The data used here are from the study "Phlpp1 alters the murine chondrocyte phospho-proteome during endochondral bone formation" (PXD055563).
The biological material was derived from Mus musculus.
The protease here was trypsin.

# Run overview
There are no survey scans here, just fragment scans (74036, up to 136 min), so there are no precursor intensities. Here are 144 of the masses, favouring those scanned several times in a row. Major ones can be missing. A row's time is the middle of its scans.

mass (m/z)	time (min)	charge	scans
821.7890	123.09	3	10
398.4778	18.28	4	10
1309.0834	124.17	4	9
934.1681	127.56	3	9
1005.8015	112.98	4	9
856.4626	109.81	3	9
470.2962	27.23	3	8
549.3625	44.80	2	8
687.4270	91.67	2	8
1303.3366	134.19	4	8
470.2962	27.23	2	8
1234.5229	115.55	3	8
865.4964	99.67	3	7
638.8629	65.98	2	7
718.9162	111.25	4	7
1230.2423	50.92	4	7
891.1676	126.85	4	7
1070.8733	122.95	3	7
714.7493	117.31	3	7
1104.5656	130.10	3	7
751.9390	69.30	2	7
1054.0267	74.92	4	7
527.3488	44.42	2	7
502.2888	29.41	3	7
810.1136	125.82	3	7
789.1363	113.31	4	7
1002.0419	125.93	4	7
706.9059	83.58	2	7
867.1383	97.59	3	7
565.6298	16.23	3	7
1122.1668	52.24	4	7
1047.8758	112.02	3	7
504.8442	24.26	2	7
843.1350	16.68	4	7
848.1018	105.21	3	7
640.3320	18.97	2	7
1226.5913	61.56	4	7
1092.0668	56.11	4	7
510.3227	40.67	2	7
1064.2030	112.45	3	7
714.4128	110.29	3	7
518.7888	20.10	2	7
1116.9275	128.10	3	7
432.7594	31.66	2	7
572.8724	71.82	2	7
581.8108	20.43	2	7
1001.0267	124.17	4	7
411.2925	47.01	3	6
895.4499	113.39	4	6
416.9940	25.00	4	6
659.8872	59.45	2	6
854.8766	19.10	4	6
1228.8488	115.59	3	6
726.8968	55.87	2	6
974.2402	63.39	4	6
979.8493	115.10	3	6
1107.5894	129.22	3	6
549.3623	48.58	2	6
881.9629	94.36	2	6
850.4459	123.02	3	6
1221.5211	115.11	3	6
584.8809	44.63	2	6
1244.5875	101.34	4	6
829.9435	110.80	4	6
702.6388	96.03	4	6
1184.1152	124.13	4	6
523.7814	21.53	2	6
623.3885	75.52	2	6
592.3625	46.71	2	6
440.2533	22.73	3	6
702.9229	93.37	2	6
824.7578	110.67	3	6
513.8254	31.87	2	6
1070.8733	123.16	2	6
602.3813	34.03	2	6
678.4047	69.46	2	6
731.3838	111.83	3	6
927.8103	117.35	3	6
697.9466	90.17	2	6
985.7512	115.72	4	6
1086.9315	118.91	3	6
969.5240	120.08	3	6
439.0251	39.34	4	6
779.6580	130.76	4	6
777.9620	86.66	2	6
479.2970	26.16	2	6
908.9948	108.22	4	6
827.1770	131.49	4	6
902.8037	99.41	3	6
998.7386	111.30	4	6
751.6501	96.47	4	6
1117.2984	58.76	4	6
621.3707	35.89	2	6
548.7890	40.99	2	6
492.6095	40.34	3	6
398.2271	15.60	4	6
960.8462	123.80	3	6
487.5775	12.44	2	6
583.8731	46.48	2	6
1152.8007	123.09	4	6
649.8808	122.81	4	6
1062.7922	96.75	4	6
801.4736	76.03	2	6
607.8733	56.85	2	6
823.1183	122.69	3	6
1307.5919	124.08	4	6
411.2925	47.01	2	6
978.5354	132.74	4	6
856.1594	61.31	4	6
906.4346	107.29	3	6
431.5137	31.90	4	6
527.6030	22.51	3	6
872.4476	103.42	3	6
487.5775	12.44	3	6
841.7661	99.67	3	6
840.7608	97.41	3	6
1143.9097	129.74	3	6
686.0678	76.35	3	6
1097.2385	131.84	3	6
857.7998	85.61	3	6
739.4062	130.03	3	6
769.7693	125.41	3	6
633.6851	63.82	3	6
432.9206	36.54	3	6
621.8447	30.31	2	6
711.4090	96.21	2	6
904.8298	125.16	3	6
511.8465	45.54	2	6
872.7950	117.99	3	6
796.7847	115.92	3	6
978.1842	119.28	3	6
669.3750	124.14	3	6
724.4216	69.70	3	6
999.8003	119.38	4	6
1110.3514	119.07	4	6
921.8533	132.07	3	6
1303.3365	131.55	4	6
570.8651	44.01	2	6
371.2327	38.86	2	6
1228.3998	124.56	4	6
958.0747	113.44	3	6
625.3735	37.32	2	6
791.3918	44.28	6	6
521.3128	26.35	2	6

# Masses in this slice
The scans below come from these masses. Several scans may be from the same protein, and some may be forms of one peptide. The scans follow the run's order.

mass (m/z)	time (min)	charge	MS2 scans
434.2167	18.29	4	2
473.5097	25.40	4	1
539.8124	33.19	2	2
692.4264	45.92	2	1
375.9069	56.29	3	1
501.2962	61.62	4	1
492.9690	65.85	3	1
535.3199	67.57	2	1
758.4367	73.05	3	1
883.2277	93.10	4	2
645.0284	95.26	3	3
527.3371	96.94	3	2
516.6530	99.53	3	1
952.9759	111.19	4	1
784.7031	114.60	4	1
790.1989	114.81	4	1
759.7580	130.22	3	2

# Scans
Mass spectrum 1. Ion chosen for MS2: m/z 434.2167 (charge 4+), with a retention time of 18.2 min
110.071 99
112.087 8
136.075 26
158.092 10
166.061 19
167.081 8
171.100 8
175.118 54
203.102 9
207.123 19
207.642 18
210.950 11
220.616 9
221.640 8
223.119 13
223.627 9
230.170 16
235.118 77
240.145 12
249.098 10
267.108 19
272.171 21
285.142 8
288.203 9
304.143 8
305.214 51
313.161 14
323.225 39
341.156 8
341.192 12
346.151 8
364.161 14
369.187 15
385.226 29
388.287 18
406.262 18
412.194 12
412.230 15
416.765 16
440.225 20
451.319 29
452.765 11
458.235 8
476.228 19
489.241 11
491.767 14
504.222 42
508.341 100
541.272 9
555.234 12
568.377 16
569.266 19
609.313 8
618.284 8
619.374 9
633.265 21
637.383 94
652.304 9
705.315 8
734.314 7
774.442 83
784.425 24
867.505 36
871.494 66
Fragment ions: y1 +K(tmtpro) 451.319, y2 +G 508.341, y3 +E 637.383, y4 +H 774.442, y5 +P 871.494, b2 +M(ox)R 304.143, b4 +EA 504.222, b5 +E 633.265, b6 +T 734.314, y3-H2O 619.374, y6-H2O²⁺ 491.767, b2-CH4SO 240.145, b3-CH4SO 369.187, b4-CH4SO 440.225, b5-CH4SO 569.266, a4 476.228, internal EPH-H2O 346.151, internal EPH 364.161, imm. H 110.071, imm. R-NH3 112.087, intact tag 305.214
Candidates, best first:
#1 M(ox)REAETEPHEGK(tmtpro) [99%]
Source protein: Protein BUD31 homolog (Bud31, Q6PGH1)

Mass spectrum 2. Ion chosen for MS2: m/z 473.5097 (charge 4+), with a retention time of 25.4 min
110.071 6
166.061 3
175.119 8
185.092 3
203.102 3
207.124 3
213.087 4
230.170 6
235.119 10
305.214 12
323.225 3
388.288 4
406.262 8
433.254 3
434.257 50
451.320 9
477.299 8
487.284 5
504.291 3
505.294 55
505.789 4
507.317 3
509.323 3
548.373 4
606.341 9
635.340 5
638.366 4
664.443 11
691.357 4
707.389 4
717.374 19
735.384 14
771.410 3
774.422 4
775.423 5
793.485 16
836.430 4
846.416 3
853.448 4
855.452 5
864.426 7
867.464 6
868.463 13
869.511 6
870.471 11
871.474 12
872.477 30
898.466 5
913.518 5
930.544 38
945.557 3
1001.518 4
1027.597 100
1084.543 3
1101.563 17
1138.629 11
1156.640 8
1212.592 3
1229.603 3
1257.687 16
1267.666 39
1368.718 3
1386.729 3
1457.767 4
Fragment ions: y1 +R 175.119, y3 +GK(tmtpro) 664.443, y4 +E 793.485, y5 +H 930.544, y6 +P 1027.597, y7 +E 1156.640, y8 +T 1257.687, y9 +E 1386.729, y10 +A 1457.767, b1 +(tmtpro)-E 434.257, b2 +A 505.294, b4 +ET 735.384, b5 +E 864.426, y5-NH3 913.518, y6-NH3²⁺ 505.789, y7-H2O 1138.629, y9-H2O 1368.718, b2-H2O 487.284, b4-H2O 717.374, b5-H2O 846.416, a1 406.262, a2 477.299, a3 606.341, a4 707.389, a5 836.430, internal PH-CO 207.124, internal PH 235.119, imm. H 110.071, intact tag 305.214
Candidates, best first:
#1 (tmtpro)-EAETEPHEGK(tmtpro)R [99%]
Source protein: Protein BUD31 homolog (Bud31, Q6PGH1)

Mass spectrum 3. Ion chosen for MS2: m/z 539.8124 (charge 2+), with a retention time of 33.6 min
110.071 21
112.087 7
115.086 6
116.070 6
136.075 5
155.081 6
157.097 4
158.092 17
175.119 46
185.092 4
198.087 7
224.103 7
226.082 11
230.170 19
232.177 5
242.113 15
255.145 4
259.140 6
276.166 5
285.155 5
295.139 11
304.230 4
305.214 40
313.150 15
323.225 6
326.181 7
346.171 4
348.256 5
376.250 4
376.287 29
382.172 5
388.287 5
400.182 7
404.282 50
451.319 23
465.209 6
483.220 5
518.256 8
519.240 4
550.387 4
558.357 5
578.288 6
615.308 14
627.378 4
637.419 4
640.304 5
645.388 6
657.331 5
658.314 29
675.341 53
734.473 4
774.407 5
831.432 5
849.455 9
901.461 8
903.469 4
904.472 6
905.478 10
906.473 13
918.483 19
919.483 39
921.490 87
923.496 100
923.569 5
Fragment ions: y1 +R 175.119, y2 +T 276.166, y6 578.288, y7 +P 675.341, b1 +(tmtpro)-V 404.282, b3 +PG 558.357, b4 +S 645.388, y1-NH3 158.092, y2-NH3 259.140, y3-NH3 346.171, y7-H2O 657.331, y7-NH3 658.314, b4-H2O 627.378, a1 376.287, internal PGS-H2O 224.103, internal PGS 242.113, internal PGSA 313.150, internal PGSAS 400.182, imm. R-NH3 112.087, intact tag 305.214
Candidates, best first:
#1 (tmtpro)-VPGSASTR [99%]
Source protein: Methionine--tRNA ligase, mitochondrial (Mars2, Q499X9)

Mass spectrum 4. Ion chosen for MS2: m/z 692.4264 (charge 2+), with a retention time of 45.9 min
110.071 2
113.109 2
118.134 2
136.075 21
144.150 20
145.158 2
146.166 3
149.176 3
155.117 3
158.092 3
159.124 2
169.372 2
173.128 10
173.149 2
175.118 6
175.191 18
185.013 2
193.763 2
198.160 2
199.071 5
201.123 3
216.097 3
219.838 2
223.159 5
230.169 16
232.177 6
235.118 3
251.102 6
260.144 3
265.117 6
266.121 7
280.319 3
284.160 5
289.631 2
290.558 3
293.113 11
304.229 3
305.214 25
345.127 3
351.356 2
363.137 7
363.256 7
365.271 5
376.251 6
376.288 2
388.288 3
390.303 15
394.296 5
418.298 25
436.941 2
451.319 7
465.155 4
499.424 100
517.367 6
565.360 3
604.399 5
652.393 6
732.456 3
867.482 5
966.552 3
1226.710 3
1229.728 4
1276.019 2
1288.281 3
Fragment ions: y1 +K(tmtpro) 451.319, y2 +N 565.360, y3 +S 652.393, y5 +SQ 867.482, y6 +V 966.552, b1 +(tmtpro)-I 418.298, b2 +V 517.367, b3 +S 604.399, b4 +Q 732.456, a1 390.303, intact tag 305.214
Candidates, best first:
#1 (tmtpro)-IVSQSNK(tmtpro) [99%]
Source protein: Uncharacterized protein FLJ45252 homolog (Q6PIU9)

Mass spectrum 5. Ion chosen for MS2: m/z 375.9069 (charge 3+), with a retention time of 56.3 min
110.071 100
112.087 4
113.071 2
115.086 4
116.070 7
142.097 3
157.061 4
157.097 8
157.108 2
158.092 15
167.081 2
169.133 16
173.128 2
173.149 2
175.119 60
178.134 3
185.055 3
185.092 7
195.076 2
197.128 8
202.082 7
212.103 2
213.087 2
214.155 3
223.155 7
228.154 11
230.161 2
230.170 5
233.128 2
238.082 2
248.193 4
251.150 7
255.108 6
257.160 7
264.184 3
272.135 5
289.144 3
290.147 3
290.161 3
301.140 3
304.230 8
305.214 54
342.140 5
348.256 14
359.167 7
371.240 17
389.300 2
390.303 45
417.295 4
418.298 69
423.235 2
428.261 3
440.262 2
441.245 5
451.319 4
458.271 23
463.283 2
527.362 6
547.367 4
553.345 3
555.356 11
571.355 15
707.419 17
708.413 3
Fragment ions: y1 +R 175.119, y3 +PV 371.240, y4 +S 458.271, y5 +L 571.355, y6 +H 708.413, b1 +(tmtpro)-L 418.298, b2 +H 555.356, y1-H2O 157.108, y1-NH3 158.092, y2-NH3 257.160, y4-H2O 440.262, y4-NH3 441.245, y5-H2O 553.345, a1 390.303, a2 527.362, internal SP-CO 157.097, internal SP-H2O 167.081, internal PV-CO 169.133, internal SP 185.092, internal PV 197.128, internal HL-CO 223.155, internal HL 251.150, imm. H 110.071, imm. R-NH3 112.087, intact tag 305.214
Candidates, best first:
#1 (tmtpro)-LHLSPVR [90%]
#2 (tmtpro)-IHISPVR [5%]
The sequence fits with Ile and with Leu.
Source protein: Alpha-2-macroglobulin receptor-associated protein (Lrpap1, P55302)

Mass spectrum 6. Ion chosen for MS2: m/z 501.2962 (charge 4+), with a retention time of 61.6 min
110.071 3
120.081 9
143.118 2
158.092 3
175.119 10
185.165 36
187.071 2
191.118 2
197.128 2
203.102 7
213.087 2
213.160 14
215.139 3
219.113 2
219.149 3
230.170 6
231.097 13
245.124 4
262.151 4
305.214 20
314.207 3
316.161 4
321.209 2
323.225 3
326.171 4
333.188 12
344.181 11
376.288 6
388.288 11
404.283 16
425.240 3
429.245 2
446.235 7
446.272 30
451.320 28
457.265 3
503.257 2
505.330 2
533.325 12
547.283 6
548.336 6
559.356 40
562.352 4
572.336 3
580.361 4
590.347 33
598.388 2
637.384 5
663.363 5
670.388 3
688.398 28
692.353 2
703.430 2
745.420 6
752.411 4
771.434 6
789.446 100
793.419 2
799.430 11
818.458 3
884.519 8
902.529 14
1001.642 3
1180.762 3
Fragment ions: y1 +K(tmtpro) 451.320, y2 +E 580.361, y3 +G 637.384, y4 +D 752.411, b1 +(tmtpro)-V 404.283, b2 +E 533.325, b3 +G 590.347, b4 +L 703.430, b5 +D 818.458, b3-H2O 572.336, a1 376.288, a2 505.330, a3 562.352, internal DK(tmtpro)D 663.363, intact tag 305.214
Candidates, best first:
#1 (tmtpro)-VEGLDK(tmtpro)DGEK(tmtpro) [99%]
Source protein: Alpha-2-macroglobulin receptor-associated protein (Lrpap1, P55302)

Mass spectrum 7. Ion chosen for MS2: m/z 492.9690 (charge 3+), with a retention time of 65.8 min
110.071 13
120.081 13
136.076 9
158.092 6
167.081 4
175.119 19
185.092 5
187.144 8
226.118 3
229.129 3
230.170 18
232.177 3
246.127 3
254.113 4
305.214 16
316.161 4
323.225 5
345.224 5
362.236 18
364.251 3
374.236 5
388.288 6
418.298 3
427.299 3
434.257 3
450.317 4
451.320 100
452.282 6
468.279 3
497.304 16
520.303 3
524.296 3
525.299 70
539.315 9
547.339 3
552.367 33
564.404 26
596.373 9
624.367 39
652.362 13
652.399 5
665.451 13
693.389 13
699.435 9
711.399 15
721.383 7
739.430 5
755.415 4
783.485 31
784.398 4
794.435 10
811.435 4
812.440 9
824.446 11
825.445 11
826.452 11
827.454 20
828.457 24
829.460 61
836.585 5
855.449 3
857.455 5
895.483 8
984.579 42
Fragment ions: y1 +K(tmtpro) 451.320, y2 +I 564.404, y3 +T 665.451, b1 +(tmtpro)-G 362.236, b2 +Y 525.299, b3 +V 624.367, b4 +S 711.399, b5 +T 812.440, b4-H2O 693.389, b5-H2O 794.435, b6-H2O 895.483, a2 497.304, a3 596.373, imm. Y 136.076, intact tag 305.214
Candidates, best first:
#1 (tmtpro)-GYVSTTIK(tmtpro) [99%]
Source protein: Signal transducer and transcription activator 6 (Stat6, P52633)

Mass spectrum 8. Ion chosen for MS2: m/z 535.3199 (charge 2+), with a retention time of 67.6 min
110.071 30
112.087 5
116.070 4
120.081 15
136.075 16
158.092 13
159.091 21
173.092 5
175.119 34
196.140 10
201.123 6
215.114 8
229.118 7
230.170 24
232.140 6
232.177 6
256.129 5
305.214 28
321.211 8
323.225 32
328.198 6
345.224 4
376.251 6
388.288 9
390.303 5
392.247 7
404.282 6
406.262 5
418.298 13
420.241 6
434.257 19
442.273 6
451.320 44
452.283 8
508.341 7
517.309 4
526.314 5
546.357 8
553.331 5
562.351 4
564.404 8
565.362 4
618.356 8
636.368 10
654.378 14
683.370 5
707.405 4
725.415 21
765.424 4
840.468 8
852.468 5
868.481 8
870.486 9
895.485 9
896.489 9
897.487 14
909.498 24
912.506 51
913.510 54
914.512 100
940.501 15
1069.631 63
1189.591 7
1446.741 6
Fragment ions: y1 +R 175.119, y2 +G 232.140, y3 +L 345.224, y5 +TA 517.309, y6 +T 618.356, b1 +(tmtpro)-F 452.283, b2 +T 553.331, b3 +T 654.378, b4 +A 725.415, y1-NH3 158.092, y2-NH3 215.114, y3-NH3 328.198, b3-H2O 636.368, b4-H2O 707.405, precursor-H2O²⁺ 526.314, precursor 1069.631, imm. R-NH3 112.087, imm. F 120.081, intact tag 305.214
Candidates, best first:
#1 (tmtpro)-FTTALGR [99%]
Source protein: Signal transducer and transcription activator 6 (Stat6, P52633)

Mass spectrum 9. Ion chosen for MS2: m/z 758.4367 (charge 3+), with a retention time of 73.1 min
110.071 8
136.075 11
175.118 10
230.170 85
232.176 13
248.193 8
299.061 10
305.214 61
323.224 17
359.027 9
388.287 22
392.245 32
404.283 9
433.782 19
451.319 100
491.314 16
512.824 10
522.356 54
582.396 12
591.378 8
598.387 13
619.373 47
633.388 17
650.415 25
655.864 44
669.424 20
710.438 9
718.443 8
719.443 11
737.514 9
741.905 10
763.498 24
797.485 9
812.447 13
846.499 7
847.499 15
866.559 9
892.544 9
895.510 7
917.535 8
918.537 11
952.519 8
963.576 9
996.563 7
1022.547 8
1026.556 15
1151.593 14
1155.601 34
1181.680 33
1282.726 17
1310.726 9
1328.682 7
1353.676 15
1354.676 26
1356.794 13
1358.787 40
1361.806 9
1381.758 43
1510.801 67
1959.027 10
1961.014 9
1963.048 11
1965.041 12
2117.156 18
Fragment ions: y1 +K(tmtpro) 451.319, y2 +A 522.356, y3 +Q 650.415, y4 +L 763.498, y5 +E 892.544, y6 +A 963.576, b1 +(tmtpro)-K(tmtpro) 737.514, b2 +E 866.559, b2²⁺ 433.782, b4 +WE 1181.680, b5 +E 1310.726, b5²⁺ 655.864, b6 +A 1381.758, b7 +E 1510.801, b8²⁺ +L 812.447, y3-NH3 633.388, a5 1282.726, intact tag 305.214
Candidates, best first:
#1 (tmtpro)-K(tmtpro)EWEEAELQAK(tmtpro) [99%]
Source protein: Amyloid beta precursor like protein 2 (Aplp2, Q06335)

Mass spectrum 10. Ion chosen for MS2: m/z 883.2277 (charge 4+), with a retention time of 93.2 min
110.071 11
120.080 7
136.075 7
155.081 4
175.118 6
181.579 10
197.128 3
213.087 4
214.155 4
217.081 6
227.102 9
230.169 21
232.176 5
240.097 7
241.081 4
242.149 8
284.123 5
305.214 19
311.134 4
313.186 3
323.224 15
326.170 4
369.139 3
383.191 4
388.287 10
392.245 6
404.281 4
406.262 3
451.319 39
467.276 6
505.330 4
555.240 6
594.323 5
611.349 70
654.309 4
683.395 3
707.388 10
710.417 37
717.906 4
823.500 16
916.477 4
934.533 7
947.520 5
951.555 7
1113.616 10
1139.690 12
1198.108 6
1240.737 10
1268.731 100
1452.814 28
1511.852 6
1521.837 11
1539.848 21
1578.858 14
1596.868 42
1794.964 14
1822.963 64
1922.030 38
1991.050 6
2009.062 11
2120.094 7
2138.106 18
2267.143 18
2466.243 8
Fragment ions: y1 +K(tmtpro) 451.319, y2 +C(cam) 611.349, y3 +V 710.417, y4 +L 823.500, y5 +Q 951.555, y15 1991.050, b1 +(tmtpro)-S 392.245, b2 +L 505.330, b4 +SD 707.388, b5 +K(tmtpro) 1139.690, b6 +E 1268.731, b7²⁺ +P 683.395, b8 +S 1452.814, b9 +S 1539.848, b10 +G 1596.868, b12 +PE 1822.963, b13 +V 1922.030, b14 +S 2009.062, b15 +E 2138.106, b16 +E 2267.143, b17²⁺ +Q 1198.108, b18 +A 2466.243, y2-NH3 594.323, y5-NH3 934.533, b8-H2O²⁺ 717.906, b10-H2O 1578.858, b15-H2O 2120.094, a6 1240.737, a9 1511.852, a12 1794.964, internal GP 155.081, internal LQ-CO 214.155, internal SE 217.081, internal EP 227.102, internal LQ 242.149, internal GPE 284.123, internal QAL 313.186, internal PEV 326.170, internal GPEV 383.191, internal PSSGPE 555.240, intact tag 305.214
Candidates, best first:
#1 (tmtpro)-SLSDK(tmtpro)EPSSGPEVSEEQALQLVC(cam)K(tmtpro) [99%]
Source protein: Ubiquitin conjugation factor E4 B (Ube4b, Q9ES00)

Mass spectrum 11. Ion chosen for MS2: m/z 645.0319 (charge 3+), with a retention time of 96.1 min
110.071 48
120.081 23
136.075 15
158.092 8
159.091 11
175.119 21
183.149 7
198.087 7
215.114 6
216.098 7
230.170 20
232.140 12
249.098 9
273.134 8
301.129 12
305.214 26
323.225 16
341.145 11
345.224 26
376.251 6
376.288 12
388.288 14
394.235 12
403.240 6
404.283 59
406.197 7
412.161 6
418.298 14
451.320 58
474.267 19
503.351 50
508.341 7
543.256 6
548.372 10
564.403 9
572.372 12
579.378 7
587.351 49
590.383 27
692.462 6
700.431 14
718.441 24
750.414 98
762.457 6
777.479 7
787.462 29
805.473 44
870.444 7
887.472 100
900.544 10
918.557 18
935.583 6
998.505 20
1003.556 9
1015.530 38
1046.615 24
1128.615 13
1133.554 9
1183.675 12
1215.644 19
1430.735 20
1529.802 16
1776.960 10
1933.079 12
Fragment ions: y1 +R 175.119, y2 +G 232.140, y3 +L 345.224, y4 +E 474.267, y5 +L 587.351, y6 +Y 750.414, y7 +H 887.472, y8 +Q 1015.530, y9 +L 1128.615, y10 +S 1215.644, y12 +SQ 1430.735, y13 +V 1529.802, b1 +(tmtpro)-V 404.283, b2 +V 503.351, b3 +S 590.383, b4 +Q 718.441, b5 +S 805.473, b6 +L 918.557, b7 +Q 1046.615, b8 +H 1183.675, y1-NH3 158.092, y2-NH3 215.114, y7-NH3 870.444, y8-NH3 998.505, b3-H2O 572.372, b4-H2O 700.431, b5-H2O 787.462, b6-H2O 900.544, a1 376.288, a5 777.479, precursor 1933.079, internal SQ-H2O 198.087, internal SQ 216.098, internal HY-CO 273.134, internal HY 301.129, internal YLE 406.197, internal HYLE 543.256, imm. H 110.071, imm. Y 136.075, intact tag 305.214
Candidates, best first:
#1 (tmtpro)-VVSQSLQHYLELGR [99%]
Source protein: Ubiquitin conjugation factor E4 B (Ube4b, Q9ES00)

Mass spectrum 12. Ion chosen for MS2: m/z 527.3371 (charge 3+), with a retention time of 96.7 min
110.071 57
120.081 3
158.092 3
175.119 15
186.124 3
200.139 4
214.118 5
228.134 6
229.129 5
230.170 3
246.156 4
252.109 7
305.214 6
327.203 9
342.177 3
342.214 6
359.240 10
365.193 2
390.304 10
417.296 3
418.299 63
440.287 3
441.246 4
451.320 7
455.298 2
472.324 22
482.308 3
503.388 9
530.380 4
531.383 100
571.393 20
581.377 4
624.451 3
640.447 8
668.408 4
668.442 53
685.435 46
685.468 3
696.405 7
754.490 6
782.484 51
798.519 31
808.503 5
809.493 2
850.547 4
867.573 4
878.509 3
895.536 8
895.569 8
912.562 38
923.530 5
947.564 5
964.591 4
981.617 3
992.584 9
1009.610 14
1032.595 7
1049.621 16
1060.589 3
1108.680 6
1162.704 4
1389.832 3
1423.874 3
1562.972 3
Fragment ions: y1 +R 175.119, y2 +A 246.156, y3 +L 359.240, y4 +I 472.324, y5 +V 571.393, y6 +N 685.435, y7 +L 798.519, y8 +N 912.562, y9 +H 1049.621, y10 +I 1162.704, b1 +(tmtpro)-L 418.299, b2 +I 531.383, b3 +H 668.442, b4 +N 782.484, b5 +L 895.569, b6 +N 1009.610, b7 +V 1108.680, y1-NH3 158.092, y2-NH3 229.129, y3-NH3 342.214, y4-NH3 455.298, y6-NH3 668.408, y8-NH3 895.536, y9-NH3 1032.595, b6-NH3 992.584, a1 390.304, a2 503.388, a3 640.447, a4 754.490, a5 867.573, a6 981.617, internal NV-CO 186.124, internal NL-CO 200.139, internal NV 214.118, internal NL 228.134, internal HN 252.109, internal LNV 327.203, internal NLN 342.177, internal IHN 365.193, internal LNVI 440.287, internal NLNV 441.246, imm. H 110.071, intact tag 305.214
Candidates, best first:
#1 (tmtpro)-LIHNLNVILAR [99%]
Source protein: Alpha-2-macroglobulin receptor-associated protein (Lrpap1, P55302)

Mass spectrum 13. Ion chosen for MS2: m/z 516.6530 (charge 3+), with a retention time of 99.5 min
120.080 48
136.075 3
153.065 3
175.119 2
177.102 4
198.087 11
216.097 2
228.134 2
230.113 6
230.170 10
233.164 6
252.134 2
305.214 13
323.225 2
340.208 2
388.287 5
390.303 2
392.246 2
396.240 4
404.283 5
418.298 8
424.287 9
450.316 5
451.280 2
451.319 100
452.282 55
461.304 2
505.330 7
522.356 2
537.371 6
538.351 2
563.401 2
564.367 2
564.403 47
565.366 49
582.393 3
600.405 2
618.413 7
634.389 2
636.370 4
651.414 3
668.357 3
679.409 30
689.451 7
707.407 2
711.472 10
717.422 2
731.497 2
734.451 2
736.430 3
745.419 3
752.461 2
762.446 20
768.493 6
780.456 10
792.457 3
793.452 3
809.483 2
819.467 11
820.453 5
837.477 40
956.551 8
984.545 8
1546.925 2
Fragment ions: y1 +K(tmtpro) 451.319, y2 +L 564.403, y3 +F 711.472, b1 +(tmtpro)-L 418.298, b2 +F 565.366, b3 +N 679.409, b4 +G 736.430, b5 +T 837.477, b6 +F 984.545, b5-H2O 819.467, b5-NH3 820.453, a1 390.303, a2 537.371, a3 651.414, a5 809.483, a6 956.551, imm. F 120.080, intact tag 305.214
Candidates, best first:
#1 (tmtpro)-LFNGTFLK(tmtpro) [99%]
Source protein: Vacuolar fusion protein CCZ1 homolog (Ccz1, Q8C1Y8)

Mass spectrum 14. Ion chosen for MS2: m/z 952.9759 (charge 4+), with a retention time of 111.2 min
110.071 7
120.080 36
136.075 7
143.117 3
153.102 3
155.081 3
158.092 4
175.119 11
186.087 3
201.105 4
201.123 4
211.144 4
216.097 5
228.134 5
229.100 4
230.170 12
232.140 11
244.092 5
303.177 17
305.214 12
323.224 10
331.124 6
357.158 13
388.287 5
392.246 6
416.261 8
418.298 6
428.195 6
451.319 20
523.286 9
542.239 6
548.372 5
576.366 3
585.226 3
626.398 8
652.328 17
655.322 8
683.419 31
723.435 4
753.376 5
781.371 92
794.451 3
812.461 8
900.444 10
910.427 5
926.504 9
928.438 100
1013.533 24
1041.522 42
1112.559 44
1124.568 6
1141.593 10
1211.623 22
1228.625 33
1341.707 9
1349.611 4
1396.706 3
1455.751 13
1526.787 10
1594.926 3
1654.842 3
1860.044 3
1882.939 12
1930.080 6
Fragment ions: y1 +R 175.119, y2 +G 232.140, y3 +A 303.177, y4 +L 416.261, y6 +PL 626.398, y7 +G 683.419, y8 +E 812.461, y9 +N 926.504, y10 +S 1013.533, y11 +Q 1141.593, y12 +S 1228.625, y13 +L 1341.707, y14 +N 1455.751, y15 +A 1526.787, y16 +Q 1654.842, y18 +PM 1882.939, b1 +(tmtpro)-S 392.246, b2 +M 523.286, b3 +E 652.328, b4 +E 781.371, b5 +F 928.438, b6 +L 1041.522, b7 +A 1112.559, b8 +V 1211.623, b10 +QG 1396.706, y1-NH3 158.092, y8-H2O 794.451, y11-NH3 1124.568, b5-H2O 910.427, a4 753.376, a5 900.444, internal GP 155.081, internal QG 186.087, internal PM-CO 201.105, internal LS 201.123, internal LP 211.144, internal SQ 216.097, internal VQ 228.134, internal PM 229.100, internal QD 244.092, internal SQD 331.124, internal PMQ 357.158, internal PMQA 428.195, internal PMQAN 542.239, internal PMQANL 655.322, imm. F 120.080, intact tag 305.214
Candidates, best first:
#1 (tmtpro)-SMEEFLAVQGSSQDLPMQANLSQSNEGPLLAGR [99%]
Source protein: Uncharacterized protein FLJ45252 homolog (Q6PIU9)

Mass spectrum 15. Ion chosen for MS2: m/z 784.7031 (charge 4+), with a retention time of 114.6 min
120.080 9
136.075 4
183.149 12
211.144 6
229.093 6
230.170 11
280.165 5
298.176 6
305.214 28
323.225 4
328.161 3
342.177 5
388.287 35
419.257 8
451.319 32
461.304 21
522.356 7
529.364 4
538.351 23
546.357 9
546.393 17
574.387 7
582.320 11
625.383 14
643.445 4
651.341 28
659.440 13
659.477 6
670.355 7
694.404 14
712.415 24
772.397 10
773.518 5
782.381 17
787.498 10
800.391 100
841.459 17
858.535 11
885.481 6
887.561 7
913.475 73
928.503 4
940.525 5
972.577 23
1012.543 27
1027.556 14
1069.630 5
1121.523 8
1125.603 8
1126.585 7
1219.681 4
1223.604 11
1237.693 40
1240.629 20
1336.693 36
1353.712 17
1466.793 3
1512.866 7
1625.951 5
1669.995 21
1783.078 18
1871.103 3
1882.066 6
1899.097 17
Fragment ions: y1 +K(tmtpro) 451.319, y2 +S 538.351, y3 +S 625.383, y4 +S 712.415, y5 +E 841.459, y6 +V 940.525, y7 +S 1027.556, y9 +PI 1237.693, y10 +K(tmtpro) 1669.995, y11 +L 1783.078, b1 +(tmtpro)-N 419.257, b2 +Y 582.320, b4 +SM 800.391, b5 +I 913.475, b6 +V 1012.543, b7 +N 1126.585, b8 +N 1240.629, b9 +L 1353.712, b10 +L 1466.793, b11 +K(tmtpro) 1899.097, y4-H2O 694.404, y9-H2O 1219.681, b3-H2O 651.341, b4-H2O 782.381, b8-NH3 1223.604, b9-NH3 1336.693, b11-NH3 1882.066, a4 772.397, a5 885.481, a11 1871.103, internal PI-CO 183.149, internal PI 211.144, internal NN 229.093, internal PIS-H2O 280.165, internal PIS 298.176, internal VNN 328.161, internal NNL 342.177, internal LK(tmtpro) 546.393, internal LK(tmtpro)P 643.445, internal LLK(tmtpro) 659.477, internal NLLK(tmtpro) 773.518, imm. Y 136.075, intact tag 305.214
Candidates, best first:
#1 (tmtpro)-NYSMIVNNLLK(tmtpro)PISVESSSK(tmtpro) [99%]
Source protein: Calcyclin-binding protein (Cacybp, Q9CXW3)

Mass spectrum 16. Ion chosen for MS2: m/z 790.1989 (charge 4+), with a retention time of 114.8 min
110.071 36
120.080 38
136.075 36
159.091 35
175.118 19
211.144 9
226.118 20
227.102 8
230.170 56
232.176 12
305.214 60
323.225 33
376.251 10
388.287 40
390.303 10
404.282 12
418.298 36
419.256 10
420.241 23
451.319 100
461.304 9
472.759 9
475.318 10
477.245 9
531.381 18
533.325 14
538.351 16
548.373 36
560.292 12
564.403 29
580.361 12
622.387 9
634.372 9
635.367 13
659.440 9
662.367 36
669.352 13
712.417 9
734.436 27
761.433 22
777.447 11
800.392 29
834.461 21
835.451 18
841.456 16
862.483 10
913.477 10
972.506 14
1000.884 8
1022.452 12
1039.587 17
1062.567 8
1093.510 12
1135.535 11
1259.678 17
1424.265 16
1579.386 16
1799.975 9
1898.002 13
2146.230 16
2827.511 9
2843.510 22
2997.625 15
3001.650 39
Fragment ions: y1 +K(tmtpro) 451.319, y2 +S 538.351, y4 +SS 712.417, y9 1259.678, y14 2146.230, b1 +(tmtpro)-N 419.256, b3 +YS 669.352, b4 +M 800.392, b5 +I 913.477, precursor²⁺ 1579.386, imm. Y 136.075, intact tag 305.214
Candidates, best first:
#1 (tmtpro)-NYSMIVNNLLK(tmtpro)PISVESSSK(tmtpro) plus a sodium ion in place of a proton (+21.982 Da), site not determined [40%]
Source protein: Calcyclin-binding protein (Cacybp, Q9CXW3), if the peptide is right

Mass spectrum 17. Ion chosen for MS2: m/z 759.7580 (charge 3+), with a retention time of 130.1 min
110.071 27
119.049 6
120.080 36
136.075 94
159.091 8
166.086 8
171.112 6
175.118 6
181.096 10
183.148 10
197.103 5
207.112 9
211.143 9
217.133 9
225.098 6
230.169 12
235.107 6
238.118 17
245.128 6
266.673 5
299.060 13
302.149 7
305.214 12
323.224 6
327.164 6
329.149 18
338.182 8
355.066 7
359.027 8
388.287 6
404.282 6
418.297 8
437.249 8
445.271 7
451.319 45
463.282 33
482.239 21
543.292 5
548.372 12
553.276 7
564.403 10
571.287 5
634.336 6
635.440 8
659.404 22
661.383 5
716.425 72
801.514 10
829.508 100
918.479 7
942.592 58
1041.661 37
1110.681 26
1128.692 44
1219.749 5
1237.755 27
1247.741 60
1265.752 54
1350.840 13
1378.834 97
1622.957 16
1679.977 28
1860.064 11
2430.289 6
Fragment ions: y1 +F 166.086, y2 +Y 329.149, b2 +(tmtpro)-GT 463.282, b4 +PV 659.404, b5 +G 716.425, b6 +L 829.508, b7 +I 942.592, b8 +V 1041.661, b9 +S 1128.692, b10 +H 1265.752, b11 +L 1378.834, b13 +PF 1622.957, b14 +G 1679.977, b2-H2O 445.271, b9-H2O 1110.681, b10-H2O 1247.741, b16-H2O 1860.064, a6 801.514, a10 1237.755, a11 1350.840, internal GL 171.112, internal LP-CO 183.148, internal SH-CO 197.103, internal AY-CO 207.112, internal LP 211.143, internal PF-CO 217.133, internal SH 225.098, internal AY 235.107, internal PF 245.128, internal PFG 302.149, internal GPTA 327.164, internal SHL 338.182, internal IVSH 437.249, internal PFGPTA 571.287, imm. H 110.071, imm. F 120.080, imm. Y 136.075, intact tag 305.214
Candidates, best first:
#1 (tmtpro)-GTPVGLIVSHLPFGPTAYF [99%]
Source protein: U3 small nucleolar ribonucleoprotein protein IMP4 (Imp4, Q8VHZ7)

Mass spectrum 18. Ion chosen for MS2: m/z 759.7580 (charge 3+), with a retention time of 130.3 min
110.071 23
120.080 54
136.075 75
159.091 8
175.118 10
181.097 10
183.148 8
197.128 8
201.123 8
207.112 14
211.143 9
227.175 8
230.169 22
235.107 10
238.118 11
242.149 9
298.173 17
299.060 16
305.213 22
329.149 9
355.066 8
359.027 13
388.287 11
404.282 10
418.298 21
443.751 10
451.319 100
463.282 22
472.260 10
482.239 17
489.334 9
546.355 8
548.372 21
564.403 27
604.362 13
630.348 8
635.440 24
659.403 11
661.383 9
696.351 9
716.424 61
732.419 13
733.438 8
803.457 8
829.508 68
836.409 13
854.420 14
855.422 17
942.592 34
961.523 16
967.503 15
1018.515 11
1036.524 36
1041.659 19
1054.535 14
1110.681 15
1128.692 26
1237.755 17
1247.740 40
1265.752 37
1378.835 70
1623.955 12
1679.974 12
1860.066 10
The same precursor as scan 17 and at about the same time. Recurring here: scan 17's b6, b7, b8, b9, b10, b11, b14 and y2.
Fragment ions: y2 +YF 329.149, b2 +(tmtpro)-GT 463.282, b4 +PV 659.403, b5 +G 716.424, b6 +L 829.508, b7 +I 942.592, b8 +V 1041.659, b9 +S 1128.692, b10 +H 1265.752, b11 +L 1378.835, b14 +PFG 1679.974, b9-H2O 1110.681, b10-H2O 1247.740, b16-H2O 1860.066, a10 1237.755, internal LP-CO 183.148, internal PV 197.128, internal AY-CO 207.112, internal LP 211.143, internal LI 227.175, internal AY 235.107, internal TPV 298.173, imm. H 110.071, imm. F 120.080, imm. Y 136.075, intact tag 305.213
Candidates, best first:
#1 (tmtpro)-GTPVGLIVSHLPFGPTAYF [99%]
Source protein: U3 small nucleolar ribonucleoprotein protein IMP4 (Imp4, Q8VHZ7)

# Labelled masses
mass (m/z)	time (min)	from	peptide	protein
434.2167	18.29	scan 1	M(ox)REAETEPHEGK(tmtpro)	Bud31
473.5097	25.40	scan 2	(tmtpro)-EAETEPHEGK(tmtpro)R	Bud31
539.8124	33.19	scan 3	(tmtpro)-VPGSASTR	Mars2
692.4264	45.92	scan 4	(tmtpro)-IVSQSNK(tmtpro)	Uncharacterized protein FLJ45252 homolog (Q6PIU9)
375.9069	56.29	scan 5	(tmtpro)-LHLSPVR	Lrpap1
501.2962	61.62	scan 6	(tmtpro)-VEGLDK(tmtpro)DGEK(tmtpro)	Lrpap1
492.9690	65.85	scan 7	(tmtpro)-GYVSTTIK(tmtpro)	Stat6
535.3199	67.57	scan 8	(tmtpro)-FTTALGR	Stat6
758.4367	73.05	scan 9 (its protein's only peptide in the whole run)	(tmtpro)-K(tmtpro)EWEEAELQAK(tmtpro)	Aplp2 (rests on one peptide)
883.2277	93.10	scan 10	(tmtpro)-SLSDK(tmtpro)EPSSGPEVSEEQALQLVC(cam)K(tmtpro)	Ube4b
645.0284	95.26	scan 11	(tmtpro)-VVSQSLQHYLELGR	Ube4b
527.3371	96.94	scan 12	(tmtpro)-LIHNLNVILAR	Lrpap1
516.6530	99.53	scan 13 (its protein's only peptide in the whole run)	(tmtpro)-LFNGTFLK(tmtpro)	Ccz1 (rests on one peptide)
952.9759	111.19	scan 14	(tmtpro)-SMEEFLAVQGSSQDLPMQANLSQSNEGPLLAGR	Uncharacterized protein FLJ45252 homolog (Q6PIU9)
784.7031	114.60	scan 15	(tmtpro)-NYSMIVNNLLK(tmtpro)PISVESSSK(tmtpro)	Cacybp
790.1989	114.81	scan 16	(tmtpro)-NYSMIVNNLLK(tmtpro)PISVESSSK(tmtpro) and a sodium ion in place of a proton (+21.982 Da), position not fixed by the fragments (only a guess)	Cacybp, if the peptide is right
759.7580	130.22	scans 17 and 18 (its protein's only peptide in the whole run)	(tmtpro)-GTPVGLIVSHLPFGPTAYF	Imp4 (rests on one peptide)

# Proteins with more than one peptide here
- Scans 1 and 2: 2 peptides of Protein BUD31 homolog (Bud31, Q6PGH1). These scans cover residues 29-41 of its 144 residues.
- Scans 4 and 14: 2 peptides of Uncharacterized protein FLJ45252 homolog (Q6PIU9). These scans cover residues 174-206 and 309-315 of its 354 residues.
- Scans 5, 6 and 12: 3 peptides of Alpha-2-macroglobulin receptor-associated protein (Lrpap1, P55302). These scans cover residues 72-78, 101-110 and 114-124 of its 360 residues.
- Scans 7 and 8: 2 peptides of Signal transducer and transcription activator 6 (Stat6, P52633). These scans cover residues 130-136 and 640-647 of its 837 residues.
- Scans 10 and 11: 2 peptides of Ubiquitin conjugation factor E4 B (Ube4b, Q9ES00). These scans cover residues 141-164 and 495-508 of its 1173 residues.